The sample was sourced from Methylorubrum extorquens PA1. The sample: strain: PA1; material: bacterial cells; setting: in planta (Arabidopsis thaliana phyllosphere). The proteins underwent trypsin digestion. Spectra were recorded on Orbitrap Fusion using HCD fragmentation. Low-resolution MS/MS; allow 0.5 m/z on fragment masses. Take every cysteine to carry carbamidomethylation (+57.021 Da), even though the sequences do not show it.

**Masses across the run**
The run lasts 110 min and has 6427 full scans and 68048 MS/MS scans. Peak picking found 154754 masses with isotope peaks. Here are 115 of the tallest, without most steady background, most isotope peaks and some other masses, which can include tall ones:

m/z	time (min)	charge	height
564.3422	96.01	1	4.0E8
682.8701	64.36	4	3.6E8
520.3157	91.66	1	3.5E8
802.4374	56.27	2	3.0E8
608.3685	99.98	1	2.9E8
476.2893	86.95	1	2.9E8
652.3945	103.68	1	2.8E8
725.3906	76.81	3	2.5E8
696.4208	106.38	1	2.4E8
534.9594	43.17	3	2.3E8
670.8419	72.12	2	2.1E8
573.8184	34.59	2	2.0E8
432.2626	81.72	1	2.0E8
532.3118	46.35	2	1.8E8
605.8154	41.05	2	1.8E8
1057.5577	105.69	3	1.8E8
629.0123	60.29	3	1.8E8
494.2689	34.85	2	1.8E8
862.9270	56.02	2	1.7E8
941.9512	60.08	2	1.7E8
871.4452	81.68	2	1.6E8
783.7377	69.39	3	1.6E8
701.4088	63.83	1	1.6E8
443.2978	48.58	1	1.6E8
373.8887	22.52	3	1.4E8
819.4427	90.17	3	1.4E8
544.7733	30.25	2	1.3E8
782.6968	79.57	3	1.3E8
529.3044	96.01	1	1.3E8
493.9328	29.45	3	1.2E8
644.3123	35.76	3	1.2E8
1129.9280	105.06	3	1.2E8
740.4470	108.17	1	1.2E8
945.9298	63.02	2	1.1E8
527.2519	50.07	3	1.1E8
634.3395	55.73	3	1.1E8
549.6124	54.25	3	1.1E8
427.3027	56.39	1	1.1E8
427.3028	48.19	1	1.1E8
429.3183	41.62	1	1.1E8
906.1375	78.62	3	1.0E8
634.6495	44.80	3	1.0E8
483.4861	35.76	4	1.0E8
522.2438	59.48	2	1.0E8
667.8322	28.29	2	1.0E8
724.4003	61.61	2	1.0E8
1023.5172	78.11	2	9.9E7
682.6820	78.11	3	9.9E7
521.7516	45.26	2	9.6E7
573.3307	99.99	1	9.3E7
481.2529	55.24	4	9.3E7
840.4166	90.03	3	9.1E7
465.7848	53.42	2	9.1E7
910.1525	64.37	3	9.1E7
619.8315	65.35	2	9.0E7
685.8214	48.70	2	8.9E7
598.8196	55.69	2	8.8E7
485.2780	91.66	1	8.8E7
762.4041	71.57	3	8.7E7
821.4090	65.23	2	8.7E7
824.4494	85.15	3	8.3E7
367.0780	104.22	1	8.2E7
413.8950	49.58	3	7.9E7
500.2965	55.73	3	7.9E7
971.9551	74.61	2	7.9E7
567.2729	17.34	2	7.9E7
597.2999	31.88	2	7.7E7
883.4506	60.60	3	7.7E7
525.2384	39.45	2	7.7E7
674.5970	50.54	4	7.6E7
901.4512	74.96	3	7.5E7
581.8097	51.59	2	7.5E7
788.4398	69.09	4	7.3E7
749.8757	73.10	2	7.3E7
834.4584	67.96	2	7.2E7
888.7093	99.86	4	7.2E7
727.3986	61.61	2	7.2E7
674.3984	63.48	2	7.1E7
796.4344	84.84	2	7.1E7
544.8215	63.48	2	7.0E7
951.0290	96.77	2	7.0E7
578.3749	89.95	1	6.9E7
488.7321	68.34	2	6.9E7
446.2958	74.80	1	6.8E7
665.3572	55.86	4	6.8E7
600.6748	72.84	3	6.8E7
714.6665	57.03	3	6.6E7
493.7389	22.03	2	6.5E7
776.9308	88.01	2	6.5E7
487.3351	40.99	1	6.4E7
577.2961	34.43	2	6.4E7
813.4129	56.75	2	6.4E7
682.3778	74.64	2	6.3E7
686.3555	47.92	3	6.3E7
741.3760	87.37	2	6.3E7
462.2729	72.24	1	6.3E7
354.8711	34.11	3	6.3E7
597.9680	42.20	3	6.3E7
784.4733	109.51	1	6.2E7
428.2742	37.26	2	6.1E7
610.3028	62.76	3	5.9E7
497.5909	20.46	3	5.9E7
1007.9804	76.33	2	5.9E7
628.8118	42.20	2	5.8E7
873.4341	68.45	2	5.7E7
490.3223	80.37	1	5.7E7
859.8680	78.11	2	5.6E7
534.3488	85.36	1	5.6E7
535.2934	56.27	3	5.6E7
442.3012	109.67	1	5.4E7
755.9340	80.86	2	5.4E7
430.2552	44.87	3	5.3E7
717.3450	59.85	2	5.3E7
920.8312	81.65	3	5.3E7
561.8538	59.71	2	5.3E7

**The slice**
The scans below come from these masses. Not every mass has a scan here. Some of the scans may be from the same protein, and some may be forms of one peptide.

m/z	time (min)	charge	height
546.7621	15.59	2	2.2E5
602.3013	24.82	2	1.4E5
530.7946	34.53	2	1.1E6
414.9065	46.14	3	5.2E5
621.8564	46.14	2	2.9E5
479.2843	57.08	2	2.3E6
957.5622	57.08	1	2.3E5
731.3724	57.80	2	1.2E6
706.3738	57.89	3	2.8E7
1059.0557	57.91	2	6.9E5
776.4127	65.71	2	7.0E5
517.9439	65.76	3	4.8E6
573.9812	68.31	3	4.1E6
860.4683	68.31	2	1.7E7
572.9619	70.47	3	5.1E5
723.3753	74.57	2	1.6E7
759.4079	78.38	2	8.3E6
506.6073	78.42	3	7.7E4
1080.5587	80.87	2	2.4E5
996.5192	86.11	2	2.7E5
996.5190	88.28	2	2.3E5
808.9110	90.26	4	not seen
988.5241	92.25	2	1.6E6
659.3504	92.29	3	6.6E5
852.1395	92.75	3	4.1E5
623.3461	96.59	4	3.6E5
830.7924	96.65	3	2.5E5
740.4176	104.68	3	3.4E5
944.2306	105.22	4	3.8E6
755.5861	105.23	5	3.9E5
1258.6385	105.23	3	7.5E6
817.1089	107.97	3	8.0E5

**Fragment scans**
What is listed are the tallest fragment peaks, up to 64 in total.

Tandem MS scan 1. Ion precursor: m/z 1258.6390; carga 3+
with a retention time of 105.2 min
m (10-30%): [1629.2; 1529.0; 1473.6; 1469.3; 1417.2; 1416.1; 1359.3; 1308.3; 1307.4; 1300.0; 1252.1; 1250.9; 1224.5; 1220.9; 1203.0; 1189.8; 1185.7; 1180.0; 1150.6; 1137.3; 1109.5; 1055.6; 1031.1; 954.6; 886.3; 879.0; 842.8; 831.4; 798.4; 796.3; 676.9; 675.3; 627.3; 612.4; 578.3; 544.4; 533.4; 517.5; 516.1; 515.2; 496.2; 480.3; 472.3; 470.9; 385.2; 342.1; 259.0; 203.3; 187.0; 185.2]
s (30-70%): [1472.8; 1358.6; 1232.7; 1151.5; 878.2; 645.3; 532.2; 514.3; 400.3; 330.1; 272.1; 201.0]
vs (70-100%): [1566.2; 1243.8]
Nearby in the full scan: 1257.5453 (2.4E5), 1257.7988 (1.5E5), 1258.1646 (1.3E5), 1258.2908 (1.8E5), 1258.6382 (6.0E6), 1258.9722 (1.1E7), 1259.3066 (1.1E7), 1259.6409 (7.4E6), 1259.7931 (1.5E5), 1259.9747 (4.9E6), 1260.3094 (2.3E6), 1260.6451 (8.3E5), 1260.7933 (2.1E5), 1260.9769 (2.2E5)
Annotation: 272.1 [y2], 400.3 [y3], 612.4 [y5], 798.4 [y7], 954.6 [y9], 1055.6 [y10], 842.8 [y18(2+)], 878.2 [y19(2+)], 1150.6 [y24(2+)], 1307.4 [y27(2+)], 1472.8 [y30(2+)], 532.2 [b5], 645.3 [b6], 831.4 [b7], 1203.0 [b23(2+)], 185.2 [b2-H2O], 385.2 [b4-H2O], 627.3 [b6-H2O], 533.4 [b5+i]
Proposed peptide: TTAEEIWNDTQGQLDAFVAGVGTGGTVTGVGEVLKPR - fairly high, 90%

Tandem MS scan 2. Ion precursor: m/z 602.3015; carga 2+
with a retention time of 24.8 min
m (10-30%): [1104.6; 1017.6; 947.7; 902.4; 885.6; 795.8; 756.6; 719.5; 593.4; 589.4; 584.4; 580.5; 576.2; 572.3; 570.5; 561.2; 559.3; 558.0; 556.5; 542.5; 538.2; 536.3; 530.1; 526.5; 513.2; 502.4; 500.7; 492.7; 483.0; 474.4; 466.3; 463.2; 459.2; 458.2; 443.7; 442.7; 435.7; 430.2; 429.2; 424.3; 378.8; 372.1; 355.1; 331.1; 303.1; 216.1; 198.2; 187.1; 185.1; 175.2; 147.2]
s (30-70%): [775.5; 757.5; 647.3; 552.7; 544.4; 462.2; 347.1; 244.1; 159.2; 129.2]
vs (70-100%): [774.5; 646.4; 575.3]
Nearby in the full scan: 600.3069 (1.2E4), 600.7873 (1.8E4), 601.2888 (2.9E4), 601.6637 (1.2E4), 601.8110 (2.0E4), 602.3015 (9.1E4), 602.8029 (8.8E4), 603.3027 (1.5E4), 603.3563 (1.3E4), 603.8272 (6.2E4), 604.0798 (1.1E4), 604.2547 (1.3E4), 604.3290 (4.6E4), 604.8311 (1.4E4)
Annotation: 175.2 [y1], 347.1 [y3], 462.2 [y4], 575.3 [y5], 646.4 [y6], 774.5 [y7], 902.4 [y8], 1017.6 [y9], 1104.6 [y10], 552.7 [y10(2+)], 187.1 [b2], 159.2 [a2], 593.4 [p-H2O(2+)], 463.2 [y4+i], 576.2 [y5+i], 647.3 [y6+i], 775.5 [y7+i]
Proposed peptide: VSN[Deamidated]QQAIDTAR - high, 98%

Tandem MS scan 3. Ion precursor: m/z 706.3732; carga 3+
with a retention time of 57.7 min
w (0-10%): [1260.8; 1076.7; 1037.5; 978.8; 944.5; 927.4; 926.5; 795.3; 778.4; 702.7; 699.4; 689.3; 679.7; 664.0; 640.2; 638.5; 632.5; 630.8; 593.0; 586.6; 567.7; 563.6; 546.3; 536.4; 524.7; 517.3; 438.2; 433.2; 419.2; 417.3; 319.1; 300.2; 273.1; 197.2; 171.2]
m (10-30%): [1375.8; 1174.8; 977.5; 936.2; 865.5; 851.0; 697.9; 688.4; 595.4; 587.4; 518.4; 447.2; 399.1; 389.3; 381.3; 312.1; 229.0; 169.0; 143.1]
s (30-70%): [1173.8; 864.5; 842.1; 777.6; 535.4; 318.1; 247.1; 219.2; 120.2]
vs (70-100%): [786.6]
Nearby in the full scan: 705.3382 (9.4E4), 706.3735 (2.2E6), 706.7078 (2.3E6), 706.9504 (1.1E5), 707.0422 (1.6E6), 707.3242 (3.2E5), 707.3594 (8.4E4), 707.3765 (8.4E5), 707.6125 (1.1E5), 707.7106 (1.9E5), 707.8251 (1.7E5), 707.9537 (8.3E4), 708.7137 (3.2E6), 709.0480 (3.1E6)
Annotation: 381.3 [y3], 438.2 [y4], 535.4 [y5], 777.6 [y8], 864.5 [y9], 977.5 [y10], 1076.7 [y11], 1173.8 [y12], 587.4 [y12(2+)], 1260.8 [y13], 630.8 [y13(2+)], 1375.8 [y14], 688.4 [y14(2+)], 786.6 [y16(2+)], 524.7 [y16(3+)], 851.0 [y17(2+)], 567.7 [y17(3+)], 936.2 [y19(2+)], 247.1 [b2], 318.1 [b3], 417.3 [b4], 546.3 [b5], 944.5 [b9], 699.4 [b14(2+)], 517.3 [y5-H2O], 842.1 [y17-H2O(2+)], 229.0 [b2-H2O], 300.2 [b3-H2O], 399.1 [b4-H2O], 926.5 [b9-H2O], 219.2 [a2], 389.3 [y8(2+) or a4], 518.4 [a5 or y5-NH3], 120.2 [Imm-F], 536.4 [y5+i], 865.5 [y9+i], 1174.8 [y12+i]
Proposed peptide: VFAVEPVDSPVISGGQPGPHK - high, 99%

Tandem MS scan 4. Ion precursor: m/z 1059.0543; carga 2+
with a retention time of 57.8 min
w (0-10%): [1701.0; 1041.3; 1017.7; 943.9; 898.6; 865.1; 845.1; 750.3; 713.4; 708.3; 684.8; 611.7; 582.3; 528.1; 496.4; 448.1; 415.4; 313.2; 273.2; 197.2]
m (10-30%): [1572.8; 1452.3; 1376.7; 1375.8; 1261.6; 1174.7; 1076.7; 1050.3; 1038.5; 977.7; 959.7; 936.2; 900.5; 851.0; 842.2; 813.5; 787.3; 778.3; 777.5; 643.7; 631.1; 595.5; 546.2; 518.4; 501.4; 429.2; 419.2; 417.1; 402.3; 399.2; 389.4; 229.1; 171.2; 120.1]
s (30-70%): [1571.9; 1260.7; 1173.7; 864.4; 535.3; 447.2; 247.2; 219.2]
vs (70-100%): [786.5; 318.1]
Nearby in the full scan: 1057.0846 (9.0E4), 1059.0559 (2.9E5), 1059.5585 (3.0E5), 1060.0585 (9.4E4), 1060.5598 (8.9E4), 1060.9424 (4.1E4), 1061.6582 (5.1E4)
The same neutral mass as scan 3, at another charge and at about the same time. The peaks in common include scan 3's y11, y12, y13, y13(2+), y14, y16(2+), y17(2+) and y19(2+).
Annotation: 535.3 [y5], 777.5 [y8], 864.4 [y9], 977.7 [y10], 1076.7 [y11], 1173.7 [y12], 1260.7 [y13], 631.1 [y13(2+)], 1375.8 [y14], 1571.9 [y16], 786.5 [y16(2+)], 1701.0 [y17], 851.0 [y17(2+)], 900.5 [y18(2+)], 936.2 [y19(2+)], 247.2 [b2], 318.1 [b3], 417.1 [b4], 546.2 [b5], 842.2 [y17-H2O(2+)], 229.1 [b2-H2O], 399.2 [b4-H2O], 528.1 [b5-H2O], 219.2 [a2], 389.4 [a4], 518.4 [a5 or y5-NH3], 1050.3 [p-H2O(2+)], 120.1 [Imm-F], 1174.7 [y12+i], 1261.6 [y13+i], 1572.8 [y16+i]
Proposed peptide: VFAVEPVDSPVISGGQPGPHK - high, 99%

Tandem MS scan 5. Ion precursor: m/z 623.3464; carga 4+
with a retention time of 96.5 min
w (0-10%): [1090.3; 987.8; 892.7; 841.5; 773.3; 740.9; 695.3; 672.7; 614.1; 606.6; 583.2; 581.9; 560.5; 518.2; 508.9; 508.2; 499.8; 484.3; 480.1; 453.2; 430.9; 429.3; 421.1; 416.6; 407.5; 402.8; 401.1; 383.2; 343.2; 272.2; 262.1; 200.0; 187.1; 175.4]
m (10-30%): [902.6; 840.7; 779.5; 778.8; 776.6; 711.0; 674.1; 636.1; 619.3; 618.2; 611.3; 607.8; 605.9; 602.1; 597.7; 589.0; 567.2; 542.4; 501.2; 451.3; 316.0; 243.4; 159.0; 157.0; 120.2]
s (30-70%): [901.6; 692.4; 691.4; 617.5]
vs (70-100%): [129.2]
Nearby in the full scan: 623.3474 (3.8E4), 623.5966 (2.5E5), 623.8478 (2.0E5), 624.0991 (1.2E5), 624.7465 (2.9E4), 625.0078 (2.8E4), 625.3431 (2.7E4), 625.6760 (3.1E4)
Annotation: 175.4 [y1], 691.4 [y6], 402.8 [y7(2+)], 901.6 [y8], 451.3 [y8(2+)], 581.9 [y10(2+)], 776.6 [y13(2+)], 840.7 [y14(2+)], 674.1 [y17(3+)], 343.2 [b4], 987.8 [b18(2+)], 129.2 [a2], 157.0 [b2 or y1-H2O], 120.2 [Imm-F], 692.4 [y6+i], 902.6 [y8+i]
Proposed peptide: GVDAEILLKLEFFNPISSVKDR - high, 99%

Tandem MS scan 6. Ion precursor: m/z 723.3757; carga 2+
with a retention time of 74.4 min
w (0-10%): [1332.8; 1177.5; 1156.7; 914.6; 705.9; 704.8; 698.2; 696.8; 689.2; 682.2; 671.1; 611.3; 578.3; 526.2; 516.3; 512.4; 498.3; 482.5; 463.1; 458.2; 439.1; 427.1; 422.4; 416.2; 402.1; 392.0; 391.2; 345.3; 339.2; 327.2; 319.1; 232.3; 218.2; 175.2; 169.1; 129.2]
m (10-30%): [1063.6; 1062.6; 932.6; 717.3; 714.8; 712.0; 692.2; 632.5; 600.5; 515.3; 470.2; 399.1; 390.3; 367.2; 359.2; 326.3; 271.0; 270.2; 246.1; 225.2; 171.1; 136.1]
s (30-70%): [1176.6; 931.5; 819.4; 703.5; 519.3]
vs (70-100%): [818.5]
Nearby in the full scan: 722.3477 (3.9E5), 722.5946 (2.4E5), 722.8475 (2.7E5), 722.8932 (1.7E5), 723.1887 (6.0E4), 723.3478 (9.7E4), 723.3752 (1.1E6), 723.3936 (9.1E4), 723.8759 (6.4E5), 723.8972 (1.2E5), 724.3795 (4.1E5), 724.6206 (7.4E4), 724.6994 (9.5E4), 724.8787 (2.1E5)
Annotation: 175.2 [y1], 232.3 [y2], 319.1 [y3], 390.3 [y4], 519.3 [y5], 632.5 [y6], 703.5 [y7], 818.5 [y8], 931.5 [y9], 1062.6 [y10], 1176.6 [y11], 1332.8 [y13], 171.1 [b2], 270.2 [b3], 515.3 [b5], 367.2 [b4-NH3], 498.3 [b5-NH3], 611.3 [b6-NH3], 600.5 [a6], 516.3 [b5+i], 819.4 [y8+i], 932.6 [y9+i], 1063.6 [y10+i], 1177.5 [y11+i]
Proposed peptide: IGVNMIDALEASGR - high, 99%

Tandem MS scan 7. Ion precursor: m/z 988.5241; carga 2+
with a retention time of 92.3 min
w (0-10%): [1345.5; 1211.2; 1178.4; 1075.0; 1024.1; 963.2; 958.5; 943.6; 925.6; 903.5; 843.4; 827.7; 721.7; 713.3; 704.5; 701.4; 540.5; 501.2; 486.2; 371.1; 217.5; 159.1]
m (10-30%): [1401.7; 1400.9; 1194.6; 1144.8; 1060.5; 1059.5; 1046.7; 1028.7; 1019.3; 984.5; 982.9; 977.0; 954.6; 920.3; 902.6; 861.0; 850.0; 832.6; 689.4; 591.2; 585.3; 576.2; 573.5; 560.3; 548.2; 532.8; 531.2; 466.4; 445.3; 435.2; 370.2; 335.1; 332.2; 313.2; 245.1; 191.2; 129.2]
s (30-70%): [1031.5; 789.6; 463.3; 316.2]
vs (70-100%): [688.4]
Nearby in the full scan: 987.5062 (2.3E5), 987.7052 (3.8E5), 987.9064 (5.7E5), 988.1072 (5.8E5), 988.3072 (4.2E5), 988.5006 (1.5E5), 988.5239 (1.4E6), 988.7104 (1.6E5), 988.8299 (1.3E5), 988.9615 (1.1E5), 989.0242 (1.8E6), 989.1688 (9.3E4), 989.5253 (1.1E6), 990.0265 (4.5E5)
Annotation: 335.1 [y3], 591.2 [y6], 688.4 [y7], 789.6 [y8], 902.6 [y9], 1031.5 [y10], 1144.8 [y11], 1400.9 [y14], 245.1 [b2], 316.2 [b3], 576.2 [b5], 704.5 [b7], 832.6 [b8], 129.2 [y1-H2O], 435.2 [a4], 445.3 [b4-H2O or y4-H2O], 463.3 [y4 or b4], 689.4 [y7+i], 903.5 [y9+i]
Proposed peptide: MLAFLGAQLELTPGAQGMK - high, 99%

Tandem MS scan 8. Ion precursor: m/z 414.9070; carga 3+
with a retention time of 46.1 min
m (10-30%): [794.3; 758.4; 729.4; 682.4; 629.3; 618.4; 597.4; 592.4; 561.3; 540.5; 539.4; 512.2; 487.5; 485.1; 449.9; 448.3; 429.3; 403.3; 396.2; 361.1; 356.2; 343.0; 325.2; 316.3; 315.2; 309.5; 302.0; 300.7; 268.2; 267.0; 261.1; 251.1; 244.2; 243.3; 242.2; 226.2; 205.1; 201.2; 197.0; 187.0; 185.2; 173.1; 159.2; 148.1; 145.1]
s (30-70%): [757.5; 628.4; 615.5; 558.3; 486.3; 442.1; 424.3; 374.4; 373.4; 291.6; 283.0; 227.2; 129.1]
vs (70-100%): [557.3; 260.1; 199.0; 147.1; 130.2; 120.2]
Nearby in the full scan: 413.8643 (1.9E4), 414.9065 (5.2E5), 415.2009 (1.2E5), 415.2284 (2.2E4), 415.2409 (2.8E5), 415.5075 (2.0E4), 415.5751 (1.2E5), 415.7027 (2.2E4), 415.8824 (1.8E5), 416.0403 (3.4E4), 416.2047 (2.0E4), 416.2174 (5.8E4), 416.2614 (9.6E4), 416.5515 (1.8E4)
Annotation: 147.1 [y1], 260.1 [y2], 373.4 [y3], 486.3 [y4], 615.5 [y5], 442.1 [b4], 628.4 [b6], 757.5 [b7], 129.1 [y1-H2O], 242.2 [y2-H2O], 356.2 [y3-NH3], 268.2 [b2-H2O], 325.2 [b3-H2O], 424.3 [b4-H2O], 557.3 [b5 or y10(2+)], 487.5 [y4+i], 629.3 [b6+i], 758.4 [b7+i]
Proposed peptide: ERGVDAEILLK - high, 99%

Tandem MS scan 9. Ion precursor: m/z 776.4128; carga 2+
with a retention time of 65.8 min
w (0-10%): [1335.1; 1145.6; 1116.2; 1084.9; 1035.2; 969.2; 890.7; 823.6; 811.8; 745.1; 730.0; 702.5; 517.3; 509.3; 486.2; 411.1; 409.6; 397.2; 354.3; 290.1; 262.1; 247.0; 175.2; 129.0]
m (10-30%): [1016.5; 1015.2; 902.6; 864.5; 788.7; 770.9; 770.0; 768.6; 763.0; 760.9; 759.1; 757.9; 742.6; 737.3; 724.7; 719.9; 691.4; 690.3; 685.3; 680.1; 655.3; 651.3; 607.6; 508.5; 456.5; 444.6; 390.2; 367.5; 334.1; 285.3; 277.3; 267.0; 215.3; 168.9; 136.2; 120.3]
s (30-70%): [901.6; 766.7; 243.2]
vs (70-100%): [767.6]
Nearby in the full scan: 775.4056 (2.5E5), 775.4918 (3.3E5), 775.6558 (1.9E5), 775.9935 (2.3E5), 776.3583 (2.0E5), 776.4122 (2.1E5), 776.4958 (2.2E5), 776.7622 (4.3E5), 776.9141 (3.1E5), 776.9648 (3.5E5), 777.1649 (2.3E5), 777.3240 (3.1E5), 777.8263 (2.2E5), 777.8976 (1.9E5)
Against scan 5, the neutral mass is about 938.55 Da lighter. Shared peaks include that scan's y1, y6 and y8.
Annotation: 175.2 [y1], 290.1 [y2], 517.3 [y4], 691.4 [y6], 901.6 [y8], 508.5 [y9(2+)], 719.9 [y12(2+)], 243.2 [b2], 390.2 [b3], 651.3 [b5], 1145.6 [y10-NH3], 215.3 [a2], 767.6 [p-H2O(2+)], 120.3 [Imm-F], 902.6 [y8+i]
Proposed peptide: LEFFNPISSVKDR - high, 99%

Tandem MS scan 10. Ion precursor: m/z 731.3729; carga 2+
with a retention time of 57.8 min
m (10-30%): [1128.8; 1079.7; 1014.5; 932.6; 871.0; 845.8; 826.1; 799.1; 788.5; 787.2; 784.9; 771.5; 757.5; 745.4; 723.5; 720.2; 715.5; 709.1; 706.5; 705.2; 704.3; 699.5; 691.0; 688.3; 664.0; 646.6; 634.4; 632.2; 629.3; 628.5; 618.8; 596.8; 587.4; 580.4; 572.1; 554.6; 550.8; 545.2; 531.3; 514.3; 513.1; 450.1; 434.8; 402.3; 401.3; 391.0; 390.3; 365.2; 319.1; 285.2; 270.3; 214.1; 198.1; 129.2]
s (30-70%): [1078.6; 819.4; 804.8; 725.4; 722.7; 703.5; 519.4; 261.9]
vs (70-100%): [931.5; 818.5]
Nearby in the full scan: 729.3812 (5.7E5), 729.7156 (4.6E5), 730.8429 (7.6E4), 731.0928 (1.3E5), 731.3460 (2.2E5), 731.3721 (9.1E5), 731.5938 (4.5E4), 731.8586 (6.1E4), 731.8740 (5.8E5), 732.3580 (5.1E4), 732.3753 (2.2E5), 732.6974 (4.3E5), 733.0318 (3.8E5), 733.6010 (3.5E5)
Compared with scan 6, this peptide measures about 15.99 Da heavier. Recurring here: that scan's b3, y3, y4, y5, y7, y8 and y9. Moved by the same mass: scan 6's b5 to 531.3, y10 to 1078.6.
Annotation: 319.1 [y3], 390.3 [y4], 519.4 [y5], 703.5 [y7], 818.5 [y8], 931.5 [y9], 1078.6 [y10], 596.8 [y11(2+)], 646.6 [y12(2+)], 270.3 [b3], 531.3 [b5], 214.1 [y2-H2O], 514.3 [b5-NH3], 722.7 [p-H2O(2+)], 704.3 [y7+i], 819.4 [y8+i], 932.6 [y9+i], 1079.7 [y10+i]
Proposed peptide: IGVNM[Oxidation]IDALEASGR - high, 99%

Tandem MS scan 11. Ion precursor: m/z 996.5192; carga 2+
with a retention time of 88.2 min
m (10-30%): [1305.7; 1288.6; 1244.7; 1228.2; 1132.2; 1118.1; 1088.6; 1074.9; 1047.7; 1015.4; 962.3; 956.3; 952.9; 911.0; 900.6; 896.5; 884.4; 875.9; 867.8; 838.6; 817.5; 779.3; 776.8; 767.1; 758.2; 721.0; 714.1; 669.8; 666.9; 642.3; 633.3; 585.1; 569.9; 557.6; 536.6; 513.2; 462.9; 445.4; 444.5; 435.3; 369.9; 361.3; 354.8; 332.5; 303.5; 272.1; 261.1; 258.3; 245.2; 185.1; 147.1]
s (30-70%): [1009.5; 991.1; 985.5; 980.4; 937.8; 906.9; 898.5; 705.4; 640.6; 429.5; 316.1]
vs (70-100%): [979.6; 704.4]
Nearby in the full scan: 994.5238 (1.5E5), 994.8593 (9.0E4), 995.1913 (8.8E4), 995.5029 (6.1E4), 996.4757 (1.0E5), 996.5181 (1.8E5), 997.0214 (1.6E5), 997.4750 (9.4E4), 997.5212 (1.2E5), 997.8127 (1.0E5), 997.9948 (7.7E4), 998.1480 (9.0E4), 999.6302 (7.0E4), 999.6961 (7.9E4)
Annotation: 147.1 [y1], 245.2 [b2], 316.1 [b3], 633.3 [b6], 435.3 [a4], 704.4 [y7 or b7], 1288.6 [y12 or b12]
Proposed peptide: MLAFLGAQLELTPGAQGM[Oxidation]K - high, 98%

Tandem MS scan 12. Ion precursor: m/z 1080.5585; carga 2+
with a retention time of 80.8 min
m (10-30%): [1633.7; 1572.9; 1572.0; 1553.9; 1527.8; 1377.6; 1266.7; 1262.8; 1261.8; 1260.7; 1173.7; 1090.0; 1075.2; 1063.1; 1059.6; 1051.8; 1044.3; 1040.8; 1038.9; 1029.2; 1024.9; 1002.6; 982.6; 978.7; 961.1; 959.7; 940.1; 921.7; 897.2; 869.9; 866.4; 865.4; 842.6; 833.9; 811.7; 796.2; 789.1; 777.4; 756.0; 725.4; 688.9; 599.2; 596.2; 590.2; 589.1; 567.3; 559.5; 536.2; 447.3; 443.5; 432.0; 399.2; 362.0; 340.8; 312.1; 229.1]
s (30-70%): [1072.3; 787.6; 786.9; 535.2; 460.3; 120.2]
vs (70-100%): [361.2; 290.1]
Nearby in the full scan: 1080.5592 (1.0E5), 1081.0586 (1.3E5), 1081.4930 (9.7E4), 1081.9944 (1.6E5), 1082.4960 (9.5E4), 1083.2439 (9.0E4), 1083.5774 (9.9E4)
Annotation: 535.2 [y5], 777.4 [y8], 1173.7 [y12], 1260.7 [y13], 290.1 [b2], 361.2 [b3], 460.3 [b4], 1553.9 [y16-H2O], 120.2 [Imm-F], 536.2 [y5+i], 1261.8 [y13+i]
Proposed peptide: [Carbamyl]-VFAVEPVDSPVISGGQPGPHK - low, 40%; else anything else - low, 60%

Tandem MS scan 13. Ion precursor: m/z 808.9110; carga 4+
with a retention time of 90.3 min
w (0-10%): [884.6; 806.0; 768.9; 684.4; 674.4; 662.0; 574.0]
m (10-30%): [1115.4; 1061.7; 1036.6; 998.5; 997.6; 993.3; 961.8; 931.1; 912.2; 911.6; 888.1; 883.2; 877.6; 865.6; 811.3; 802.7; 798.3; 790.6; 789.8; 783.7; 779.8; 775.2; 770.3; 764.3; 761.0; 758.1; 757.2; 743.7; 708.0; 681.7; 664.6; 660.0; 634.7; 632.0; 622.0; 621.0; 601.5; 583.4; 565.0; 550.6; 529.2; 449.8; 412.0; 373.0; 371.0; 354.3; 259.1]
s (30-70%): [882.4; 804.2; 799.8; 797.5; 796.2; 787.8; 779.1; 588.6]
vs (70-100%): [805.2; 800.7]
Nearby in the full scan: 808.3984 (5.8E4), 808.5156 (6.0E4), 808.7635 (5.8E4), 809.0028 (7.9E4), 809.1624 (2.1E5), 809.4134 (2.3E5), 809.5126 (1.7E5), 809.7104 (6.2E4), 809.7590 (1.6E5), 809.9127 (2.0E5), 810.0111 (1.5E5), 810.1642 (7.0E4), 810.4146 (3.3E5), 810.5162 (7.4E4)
Annotation: 1061.7 [y9], 882.4 [y15(2+)], 373.0 [b3], 884.6 [b7], 621.0 [b11(2+)], 588.6 [y15(3+) or y10(2+)], 632.0 [y11(2+) or y16(3+)]
Proposed peptide: [Carbamyl]-AEELLREIDGAVMPQQFSNPANPEIHRK - very low, 30%; else anything else - medium, 70%

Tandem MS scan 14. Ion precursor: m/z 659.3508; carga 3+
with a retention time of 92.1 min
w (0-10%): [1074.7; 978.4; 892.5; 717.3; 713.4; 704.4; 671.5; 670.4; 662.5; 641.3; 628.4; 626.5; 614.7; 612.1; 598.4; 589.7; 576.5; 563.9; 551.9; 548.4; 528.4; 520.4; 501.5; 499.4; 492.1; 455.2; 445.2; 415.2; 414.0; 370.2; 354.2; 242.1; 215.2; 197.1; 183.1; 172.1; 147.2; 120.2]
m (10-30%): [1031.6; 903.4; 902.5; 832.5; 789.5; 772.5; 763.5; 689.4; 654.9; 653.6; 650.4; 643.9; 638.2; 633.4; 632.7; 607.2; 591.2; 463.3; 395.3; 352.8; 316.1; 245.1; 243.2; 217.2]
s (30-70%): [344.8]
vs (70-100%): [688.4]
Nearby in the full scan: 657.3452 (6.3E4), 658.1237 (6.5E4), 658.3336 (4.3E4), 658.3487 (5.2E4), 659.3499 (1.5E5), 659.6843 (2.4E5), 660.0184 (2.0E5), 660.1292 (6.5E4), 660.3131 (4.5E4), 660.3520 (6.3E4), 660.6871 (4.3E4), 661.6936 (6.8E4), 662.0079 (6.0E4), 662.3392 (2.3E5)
The same neutral mass as scan 7, at another charge and at about the same time. The peaks in common include scan 7's b5, b7, b8, y6, y7, y8, y9 and y10.
Annotation: 147.2 [y1], 591.2 [y6], 688.4 [y7], 344.8 [y7(2+)], 789.5 [y8], 395.3 [y8(2+)], 902.5 [y9], 1031.6 [y10], 245.1 [b2], 316.1 [b3], 576.5 [b5], 633.4 [b6], 704.4 [b7], 832.5 [b8], 1074.7 [b10], 670.4 [y7-H2O], 772.5 [y8-NH3], 563.9 [y11-H2O(2+)], 217.2 [a2], 548.4 [a5], 445.2 [b4-H2O or y4-H2O], 463.3 [y4 or b4], 653.6 [p-H2O(3+)], 120.2 [Imm-F], 689.4 [y7+i], 903.4 [y9+i]
Proposed peptide: MLAFLGAQLELTPGAQGMK - high, 99%

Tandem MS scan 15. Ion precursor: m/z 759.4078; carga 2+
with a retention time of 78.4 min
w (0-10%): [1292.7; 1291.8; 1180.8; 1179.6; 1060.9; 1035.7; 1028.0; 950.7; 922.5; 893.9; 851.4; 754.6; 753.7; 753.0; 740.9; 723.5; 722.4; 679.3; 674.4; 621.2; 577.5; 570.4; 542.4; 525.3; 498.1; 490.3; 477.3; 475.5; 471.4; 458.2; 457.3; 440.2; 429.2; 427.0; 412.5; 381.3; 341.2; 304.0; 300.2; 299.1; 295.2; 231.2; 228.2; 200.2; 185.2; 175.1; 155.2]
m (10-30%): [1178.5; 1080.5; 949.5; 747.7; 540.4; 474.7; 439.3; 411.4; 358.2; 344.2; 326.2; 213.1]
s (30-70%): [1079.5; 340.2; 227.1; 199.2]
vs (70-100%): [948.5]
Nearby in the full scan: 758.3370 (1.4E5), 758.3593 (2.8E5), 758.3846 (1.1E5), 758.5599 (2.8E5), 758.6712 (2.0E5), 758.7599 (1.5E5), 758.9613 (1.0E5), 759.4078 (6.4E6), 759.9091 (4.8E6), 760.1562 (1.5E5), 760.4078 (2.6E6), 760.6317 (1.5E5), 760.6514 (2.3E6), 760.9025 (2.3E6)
Annotation: 175.1 [y1], 490.3 [y4], 722.4 [y6], 851.4 [y7], 948.5 [y8], 474.7 [y8(2+)], 1079.5 [y9], 540.4 [y9(2+)], 1178.5 [y10], 227.1 [b2], 340.2 [b3], 439.3 [b4], 570.4 [b5], 199.2 [a2], 411.4 [a4], 542.4 [a5], 440.2 [b4+i], 723.5 [y6+i], 949.5 [y8+i], 1080.5 [y9+i], 1179.6 [y10+i]
Proposed peptide: LILVMPETMSVER - high, 99%

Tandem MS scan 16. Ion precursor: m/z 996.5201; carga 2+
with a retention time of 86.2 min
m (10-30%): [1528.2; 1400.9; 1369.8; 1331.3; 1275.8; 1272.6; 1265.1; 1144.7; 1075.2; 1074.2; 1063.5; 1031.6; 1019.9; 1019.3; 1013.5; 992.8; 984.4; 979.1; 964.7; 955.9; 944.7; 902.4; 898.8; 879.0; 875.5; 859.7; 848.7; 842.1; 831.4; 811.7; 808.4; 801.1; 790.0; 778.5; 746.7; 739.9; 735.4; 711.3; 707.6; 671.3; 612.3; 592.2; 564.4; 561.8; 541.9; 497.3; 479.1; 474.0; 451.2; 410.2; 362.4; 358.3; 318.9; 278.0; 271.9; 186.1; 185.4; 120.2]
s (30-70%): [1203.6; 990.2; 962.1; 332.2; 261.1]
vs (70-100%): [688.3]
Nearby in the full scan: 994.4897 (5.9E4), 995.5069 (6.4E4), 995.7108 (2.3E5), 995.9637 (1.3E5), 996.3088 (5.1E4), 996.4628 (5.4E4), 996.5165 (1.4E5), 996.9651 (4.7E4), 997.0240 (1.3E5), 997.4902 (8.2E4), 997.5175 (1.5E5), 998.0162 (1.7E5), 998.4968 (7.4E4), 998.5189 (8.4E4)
Relative to scan 7, this peptide measures about 15.99 Da heavier. The peaks in common include scan 7's y7, y9, y10, y11 and y14. Shifted by that mass: scan 7's b2 to 261.1, b3 to 332.2, b5 to 592.2.
Annotation: 278.0 [y2], 688.3 [y7], 902.4 [y9], 1031.6 [y10], 1144.7 [y11], 1272.6 [y12], 1400.9 [y14], 261.1 [b2], 332.2 [b3], 479.1 [b4], 592.2 [b5], 1203.6 [b11], 671.3 [y7-NH3], 1013.5 [y10-H2O], 831.4 [b8-NH3], 451.2 [a4], 564.4 [a5], 120.2 [Imm-F]
Proposed peptide: M[Oxidation]LAFLGAQLELTPGAQGMK - high, 99%

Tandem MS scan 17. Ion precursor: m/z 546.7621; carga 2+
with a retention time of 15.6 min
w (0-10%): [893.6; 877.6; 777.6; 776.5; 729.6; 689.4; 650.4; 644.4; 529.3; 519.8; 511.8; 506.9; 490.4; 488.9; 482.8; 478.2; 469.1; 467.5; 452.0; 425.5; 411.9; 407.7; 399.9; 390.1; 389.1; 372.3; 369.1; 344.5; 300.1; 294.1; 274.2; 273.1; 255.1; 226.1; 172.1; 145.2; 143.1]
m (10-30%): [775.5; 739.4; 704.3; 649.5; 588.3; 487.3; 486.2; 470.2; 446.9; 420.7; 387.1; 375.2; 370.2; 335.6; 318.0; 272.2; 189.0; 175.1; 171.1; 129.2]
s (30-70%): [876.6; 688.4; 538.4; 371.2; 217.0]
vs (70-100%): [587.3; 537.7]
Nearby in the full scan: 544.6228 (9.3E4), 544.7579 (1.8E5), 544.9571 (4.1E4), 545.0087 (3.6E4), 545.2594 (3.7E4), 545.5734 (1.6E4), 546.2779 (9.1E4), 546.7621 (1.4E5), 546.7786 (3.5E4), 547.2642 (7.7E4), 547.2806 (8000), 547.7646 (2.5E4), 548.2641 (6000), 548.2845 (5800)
Annotation: 175.1 [y1], 274.2 [y2], 375.2 [y3], 490.4 [y4], 587.3 [y5], 688.4 [y6], 775.5 [y7], 876.6 [y8], 217.0 [b2], 318.0 [b3], 300.1 [b3-H2O], 387.1 [b4-H2O], 189.0 [a2], 478.2 [a5], 537.7 [p-H2O(2+)], 588.3 [y5+i], 689.4 [y6+i], 776.5 [y7+i], 877.6 [y8+i]
Proposed peptide: TDTSTPDTVR - high, 99%

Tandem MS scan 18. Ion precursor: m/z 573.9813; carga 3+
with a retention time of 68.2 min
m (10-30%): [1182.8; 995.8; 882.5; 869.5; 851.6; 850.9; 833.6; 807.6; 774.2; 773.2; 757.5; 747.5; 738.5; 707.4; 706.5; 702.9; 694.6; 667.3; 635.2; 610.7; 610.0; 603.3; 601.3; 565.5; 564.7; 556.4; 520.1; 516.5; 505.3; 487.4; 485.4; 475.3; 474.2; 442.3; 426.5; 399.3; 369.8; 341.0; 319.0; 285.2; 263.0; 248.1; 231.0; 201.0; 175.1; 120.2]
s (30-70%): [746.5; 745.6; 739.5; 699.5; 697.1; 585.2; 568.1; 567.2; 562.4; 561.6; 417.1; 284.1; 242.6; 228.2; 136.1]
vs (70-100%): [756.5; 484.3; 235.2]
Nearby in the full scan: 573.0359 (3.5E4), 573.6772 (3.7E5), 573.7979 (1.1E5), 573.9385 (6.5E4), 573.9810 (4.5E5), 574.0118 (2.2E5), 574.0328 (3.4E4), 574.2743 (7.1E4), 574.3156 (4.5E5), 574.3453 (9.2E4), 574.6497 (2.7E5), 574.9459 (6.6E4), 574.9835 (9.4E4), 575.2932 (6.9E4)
Annotation: 175.1 [y1], 484.3 [y4], 242.6 [y4(2+)], 585.2 [y5], 699.5 [y6], 756.5 [y7], 869.5 [y8], 601.3 [y11(2+)], 263.0 [b2], 520.1 [b5], 667.3 [b13(2+)], 738.5 [y7-H2O], 603.3 [b6-H2O], 610.0 [b12-H2O(2+)], 235.2 [a2], 426.5 [b8(2+) or y8-H2O(2+)], 851.6 [b8 or y8-H2O], 136.1 [Imm-Y], 485.4 [y4+i], 757.5 [y7+i]
Proposed peptide: VYGSITETIGNTPLVR - high, 99%

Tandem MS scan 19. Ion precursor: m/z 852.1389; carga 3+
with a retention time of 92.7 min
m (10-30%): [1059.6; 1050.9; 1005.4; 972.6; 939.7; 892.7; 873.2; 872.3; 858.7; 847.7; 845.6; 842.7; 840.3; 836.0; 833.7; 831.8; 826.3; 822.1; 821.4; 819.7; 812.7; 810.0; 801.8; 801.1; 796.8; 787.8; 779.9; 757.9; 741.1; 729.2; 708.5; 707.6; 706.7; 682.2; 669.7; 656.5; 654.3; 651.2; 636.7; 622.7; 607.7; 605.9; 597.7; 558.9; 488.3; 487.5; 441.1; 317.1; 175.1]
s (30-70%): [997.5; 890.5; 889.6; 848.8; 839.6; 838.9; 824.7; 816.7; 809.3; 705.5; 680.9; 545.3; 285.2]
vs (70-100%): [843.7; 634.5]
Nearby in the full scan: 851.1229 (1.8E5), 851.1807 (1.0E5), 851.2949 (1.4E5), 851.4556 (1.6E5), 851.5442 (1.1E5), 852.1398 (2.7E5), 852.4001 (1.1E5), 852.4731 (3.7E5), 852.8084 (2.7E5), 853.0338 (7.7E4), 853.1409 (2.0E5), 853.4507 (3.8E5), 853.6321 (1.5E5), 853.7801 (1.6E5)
Annotation: 175.1 [y1], 317.1 [y3], 487.5 [y5], 634.5 [y6], 705.5 [y7], 889.6 [y9], 1059.6 [y11], 809.3 [y17(2+)], 285.2 [b2], 833.7 [b17(2+)], 824.7 [b17-H2O(2+)], 890.5 [y9+i]
Proposed peptide: [Carbamyl]-LKPGGTLVEPTSGNTGIALAFVAAAR - very low, 35%; else anything else - medium, 65%

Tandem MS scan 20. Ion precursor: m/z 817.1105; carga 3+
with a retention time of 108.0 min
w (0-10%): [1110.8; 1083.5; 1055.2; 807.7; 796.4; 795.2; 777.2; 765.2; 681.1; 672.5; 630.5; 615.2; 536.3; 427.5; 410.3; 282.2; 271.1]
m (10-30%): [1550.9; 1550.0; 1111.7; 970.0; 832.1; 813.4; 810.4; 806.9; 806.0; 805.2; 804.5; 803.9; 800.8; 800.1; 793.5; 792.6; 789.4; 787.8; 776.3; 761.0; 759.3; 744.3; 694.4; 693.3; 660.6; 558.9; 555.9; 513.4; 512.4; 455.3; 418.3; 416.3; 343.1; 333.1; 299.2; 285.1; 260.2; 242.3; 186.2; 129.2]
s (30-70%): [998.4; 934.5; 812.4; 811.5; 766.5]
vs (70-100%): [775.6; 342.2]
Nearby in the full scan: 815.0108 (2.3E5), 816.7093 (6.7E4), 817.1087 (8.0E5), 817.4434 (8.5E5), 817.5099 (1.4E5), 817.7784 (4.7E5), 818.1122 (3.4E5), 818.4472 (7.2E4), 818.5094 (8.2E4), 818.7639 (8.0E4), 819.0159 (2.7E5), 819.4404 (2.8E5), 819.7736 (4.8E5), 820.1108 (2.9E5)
Annotation: 260.2 [y2], 416.3 [y4], 1110.8 [y10], 555.9 [y10(2+)], 1550.0 [y14], 775.6 [y14(2+)], 832.1 [y15(2+)], 970.0 [y18(2+)], 998.4 [y19(2+)], 1083.5 [y21(2+)], 285.1 [b2], 342.2 [b3], 455.3 [b4], 512.4 [b5], 789.4 [b15(2+)], 242.3 [y2-H2O], 766.5 [y14-H2O(2+)], 129.2 [a1 or y1-H2O], 811.5 [p-H2O(3+)], 1550.9 [y14+i]
Proposed peptide: [Carbamyl]-IQGIGAGFIPDNLHTDILDGVLK - low, 40%; else anything else - low, 60%

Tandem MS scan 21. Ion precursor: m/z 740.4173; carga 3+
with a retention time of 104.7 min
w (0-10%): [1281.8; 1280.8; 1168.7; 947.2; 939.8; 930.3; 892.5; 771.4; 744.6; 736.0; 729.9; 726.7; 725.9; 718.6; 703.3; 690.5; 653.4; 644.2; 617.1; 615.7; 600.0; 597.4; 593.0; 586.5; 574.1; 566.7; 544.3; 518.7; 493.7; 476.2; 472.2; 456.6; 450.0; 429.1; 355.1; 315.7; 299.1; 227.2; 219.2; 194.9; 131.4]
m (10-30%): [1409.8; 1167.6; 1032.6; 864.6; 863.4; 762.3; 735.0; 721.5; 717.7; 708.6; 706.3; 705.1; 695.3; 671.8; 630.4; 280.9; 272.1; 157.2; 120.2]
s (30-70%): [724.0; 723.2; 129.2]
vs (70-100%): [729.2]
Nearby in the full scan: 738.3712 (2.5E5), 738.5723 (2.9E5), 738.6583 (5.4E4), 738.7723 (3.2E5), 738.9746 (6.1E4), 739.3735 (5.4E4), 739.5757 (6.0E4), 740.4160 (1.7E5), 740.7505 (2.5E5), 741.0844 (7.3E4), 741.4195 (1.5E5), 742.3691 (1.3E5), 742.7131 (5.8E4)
Against scan 5, this peptide measures about 271.13 Da lighter. Shifted by that mass, divided by the ion's charge: scan 5's y8 to 630.4 (y6 here), y8(2+) to 315.7 (y6(2+) here), y14(2+) to 705.1 (y12(2+) here).
Annotation: 630.4 [y6], 315.7 [y6(2+)], 744.6 [y7], 1167.6 [y10], 1280.8 [y11], 705.1 [y12(2+)], 1032.6 [y18(2+)], 721.5 [y19(3+)], 157.2 [b2], 272.1 [b3], 472.2 [b5], 129.2 [a2 or y1-H2O], 120.2 [Imm-F], 1168.7 [y10+i]
Proposed peptide: GVDAEILLKLEFFNPISSVK - fairly high, 90%

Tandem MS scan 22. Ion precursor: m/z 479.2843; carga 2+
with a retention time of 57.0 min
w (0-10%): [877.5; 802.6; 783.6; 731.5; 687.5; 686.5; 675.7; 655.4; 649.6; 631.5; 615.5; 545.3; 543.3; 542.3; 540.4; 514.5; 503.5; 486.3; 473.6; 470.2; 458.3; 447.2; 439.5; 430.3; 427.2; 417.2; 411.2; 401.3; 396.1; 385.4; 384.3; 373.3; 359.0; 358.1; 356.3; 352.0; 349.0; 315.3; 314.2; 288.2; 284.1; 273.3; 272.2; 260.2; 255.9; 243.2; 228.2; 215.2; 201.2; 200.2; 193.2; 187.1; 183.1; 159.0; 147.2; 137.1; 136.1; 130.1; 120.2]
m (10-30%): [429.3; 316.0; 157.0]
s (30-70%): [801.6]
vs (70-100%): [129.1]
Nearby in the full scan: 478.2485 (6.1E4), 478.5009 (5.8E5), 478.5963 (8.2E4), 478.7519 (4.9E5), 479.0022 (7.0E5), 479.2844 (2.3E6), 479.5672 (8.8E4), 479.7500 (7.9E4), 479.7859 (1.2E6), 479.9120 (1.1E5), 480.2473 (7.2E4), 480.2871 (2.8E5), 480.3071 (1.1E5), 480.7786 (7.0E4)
Compared with scan 8, this peptide measures about 285.15 Da lighter. The peaks in common include that scan's y1, y2, y3, y4 and y5. Moved by the same mass: scan 8's b4 to 157.0 (b2 here).
Annotation: 147.2 [y1], 260.2 [y2], 373.3 [y3], 486.3 [y4], 615.5 [y5], 686.5 [y6], 801.6 [y7], 157.0 [b2], 272.2 [b3], 243.2 [y2-NH3], 129.1 [a2], 687.5 [y6+i], 802.6 [y7+i]
Proposed peptide: GVDAEILLK - high, 99%

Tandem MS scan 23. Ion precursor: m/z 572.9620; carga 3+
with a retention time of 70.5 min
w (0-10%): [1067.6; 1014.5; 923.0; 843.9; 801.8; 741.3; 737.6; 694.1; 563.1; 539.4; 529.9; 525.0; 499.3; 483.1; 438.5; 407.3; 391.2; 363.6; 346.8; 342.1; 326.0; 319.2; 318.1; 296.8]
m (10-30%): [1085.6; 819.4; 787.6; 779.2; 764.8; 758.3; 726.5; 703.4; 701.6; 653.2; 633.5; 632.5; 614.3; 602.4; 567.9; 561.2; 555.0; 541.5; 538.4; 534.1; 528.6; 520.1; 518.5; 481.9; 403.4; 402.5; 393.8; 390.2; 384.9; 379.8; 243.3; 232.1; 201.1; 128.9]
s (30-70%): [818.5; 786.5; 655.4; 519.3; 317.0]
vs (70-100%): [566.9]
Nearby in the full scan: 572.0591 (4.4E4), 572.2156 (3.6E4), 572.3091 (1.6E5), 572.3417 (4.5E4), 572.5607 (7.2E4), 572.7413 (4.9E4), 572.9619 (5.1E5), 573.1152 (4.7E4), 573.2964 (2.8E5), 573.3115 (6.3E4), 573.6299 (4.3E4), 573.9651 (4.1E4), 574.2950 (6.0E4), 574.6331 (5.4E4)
Compared with scan 6, this peptide measures about 271.13 Da heavier. Shared peaks include that scan's y2, y3, y4, y5, y6, y7 and y8. Shifted by that mass: that scan's b3 to 541.5 (b5 here), b5 to 786.5 (b7 here).
Annotation: 232.1 [y2], 319.2 [y3], 390.2 [y4], 519.3 [y5], 632.5 [y6], 317.0 [y6(2+)], 703.4 [y7], 818.5 [y8], 801.8 [y15(2+)], 541.5 [b5], 655.4 [b6], 786.5 [b7], 393.8 [b7(2+)], 1014.5 [b9], 1085.6 [b10], 1067.6 [b10-H2O], 566.9 [p-H2O(3+)], 391.2 [y4+i], 520.1 [y5+i], 633.5 [y6+i], 787.6 [b7+i], 819.4 [y8+i]
Proposed peptide: DRIGVNMIDALEASGR - high, 99%

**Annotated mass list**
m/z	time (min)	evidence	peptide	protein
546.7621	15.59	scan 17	TDTSTPDTVR	cysteine synthase (A0A1S1P688)
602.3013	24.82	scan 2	VSN[Deamidated]QQAIDTAR	cysteine synthase (A0A1S1P688)
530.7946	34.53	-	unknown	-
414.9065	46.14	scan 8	ERGVDAEILLK	cysteine synthase (A0A1S1P688)
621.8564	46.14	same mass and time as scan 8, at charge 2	ERGVDAEILLK	cysteine synthase (A0A1S1P688)
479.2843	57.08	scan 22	GVDAEILLK	cysteine synthase (A0A1S1P688)
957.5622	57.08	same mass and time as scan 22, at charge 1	GVDAEILLK	cysteine synthase (A0A1S1P688)
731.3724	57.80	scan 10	IGVNM[Oxidation]IDALEASGR	cysteine synthase (A0A1S1P688)
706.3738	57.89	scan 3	VFAVEPVDSPVISGGQPGPHK	cysteine synthase (A0A1S1P688)
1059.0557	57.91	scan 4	VFAVEPVDSPVISGGQPGPHK	cysteine synthase (A0A1S1P688)
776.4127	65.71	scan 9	LEFFNPISSVKDR	cysteine synthase (A0A1S1P688)
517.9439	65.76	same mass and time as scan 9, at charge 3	LEFFNPISSVKDR	cysteine synthase (A0A1S1P688)
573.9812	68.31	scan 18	VYGSITETIGNTPLVR	cysteine synthase (A0A1S1P688)
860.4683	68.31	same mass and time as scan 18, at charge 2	VYGSITETIGNTPLVR	cysteine synthase (A0A1S1P688)
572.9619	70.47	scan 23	DRIGVNMIDALEASGR	cysteine synthase (A0A1S1P688)
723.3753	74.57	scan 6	IGVNMIDALEASGR	cysteine synthase (A0A1S1P688)
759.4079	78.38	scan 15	LILVMPETMSVER	cysteine synthase (A0A1S1P688)
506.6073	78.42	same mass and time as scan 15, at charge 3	LILVMPETMSVER	cysteine synthase (A0A1S1P688)
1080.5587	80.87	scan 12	[Carbamyl]-VFAVEPVDSPVISGGQPGPHK (only a guess)	cysteine synthase (A0A1S1P688), if the peptide is right
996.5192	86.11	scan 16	M[Oxidation]LAFLGAQLELTPGAQGMK	cysteine synthase (A0A1S1P688)
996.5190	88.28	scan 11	MLAFLGAQLELTPGAQGM[Oxidation]K	cysteine synthase (A0A1S1P688)
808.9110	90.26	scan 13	[Carbamyl]-AEELLREIDGAVMPQQFSNPANPEIHRK (only a guess)	cysteine synthase (A0A1S1P688), if the peptide is right
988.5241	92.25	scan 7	MLAFLGAQLELTPGAQGMK	cysteine synthase (A0A1S1P688)
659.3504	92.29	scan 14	MLAFLGAQLELTPGAQGMK	cysteine synthase (A0A1S1P688)
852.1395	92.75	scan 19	[Carbamyl]-LKPGGTLVEPTSGNTGIALAFVAAAR (only a guess)	cysteine synthase (A0A1S1P688), if the peptide is right
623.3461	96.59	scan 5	GVDAEILLKLEFFNPISSVKDR	cysteine synthase (A0A1S1P688)
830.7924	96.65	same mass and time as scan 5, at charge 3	GVDAEILLKLEFFNPISSVKDR	cysteine synthase (A0A1S1P688)
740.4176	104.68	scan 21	GVDAEILLKLEFFNPISSVK	cysteine synthase (A0A1S1P688)
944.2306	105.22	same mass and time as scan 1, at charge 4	TTAEEIWNDTQGQLDAFVAGVGTGGTVTGVGEVLKPR	cysteine synthase (A0A1S1P688)
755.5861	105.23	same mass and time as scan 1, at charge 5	TTAEEIWNDTQGQLDAFVAGVGTGGTVTGVGEVLKPR	cysteine synthase (A0A1S1P688)
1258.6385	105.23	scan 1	TTAEEIWNDTQGQLDAFVAGVGTGGTVTGVGEVLKPR	cysteine synthase (A0A1S1P688)
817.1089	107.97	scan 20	[Carbamyl]-IQGIGAGFIPDNLHTDILDGVLK (only a guess)	cysteine synthase (A0A1S1P688), if the peptide is right

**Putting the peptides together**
- Scans 1, 2, 3, 4, 5, 6, 7, 8, 9, 10, 11, 14, 15, 16, 17, 18, 21, 22 and 23: 14 peptides of cysteine synthase (BK022_11395, A0A1S1P688, Methylorubrum extorquens). These scans cover residues 2-11, 18-33, 40-77, 107-119, 122-140, 174-210, 216-236 and 260-270 of its 326 residues. Scans 12, 13, 19 and 20 may belong here too.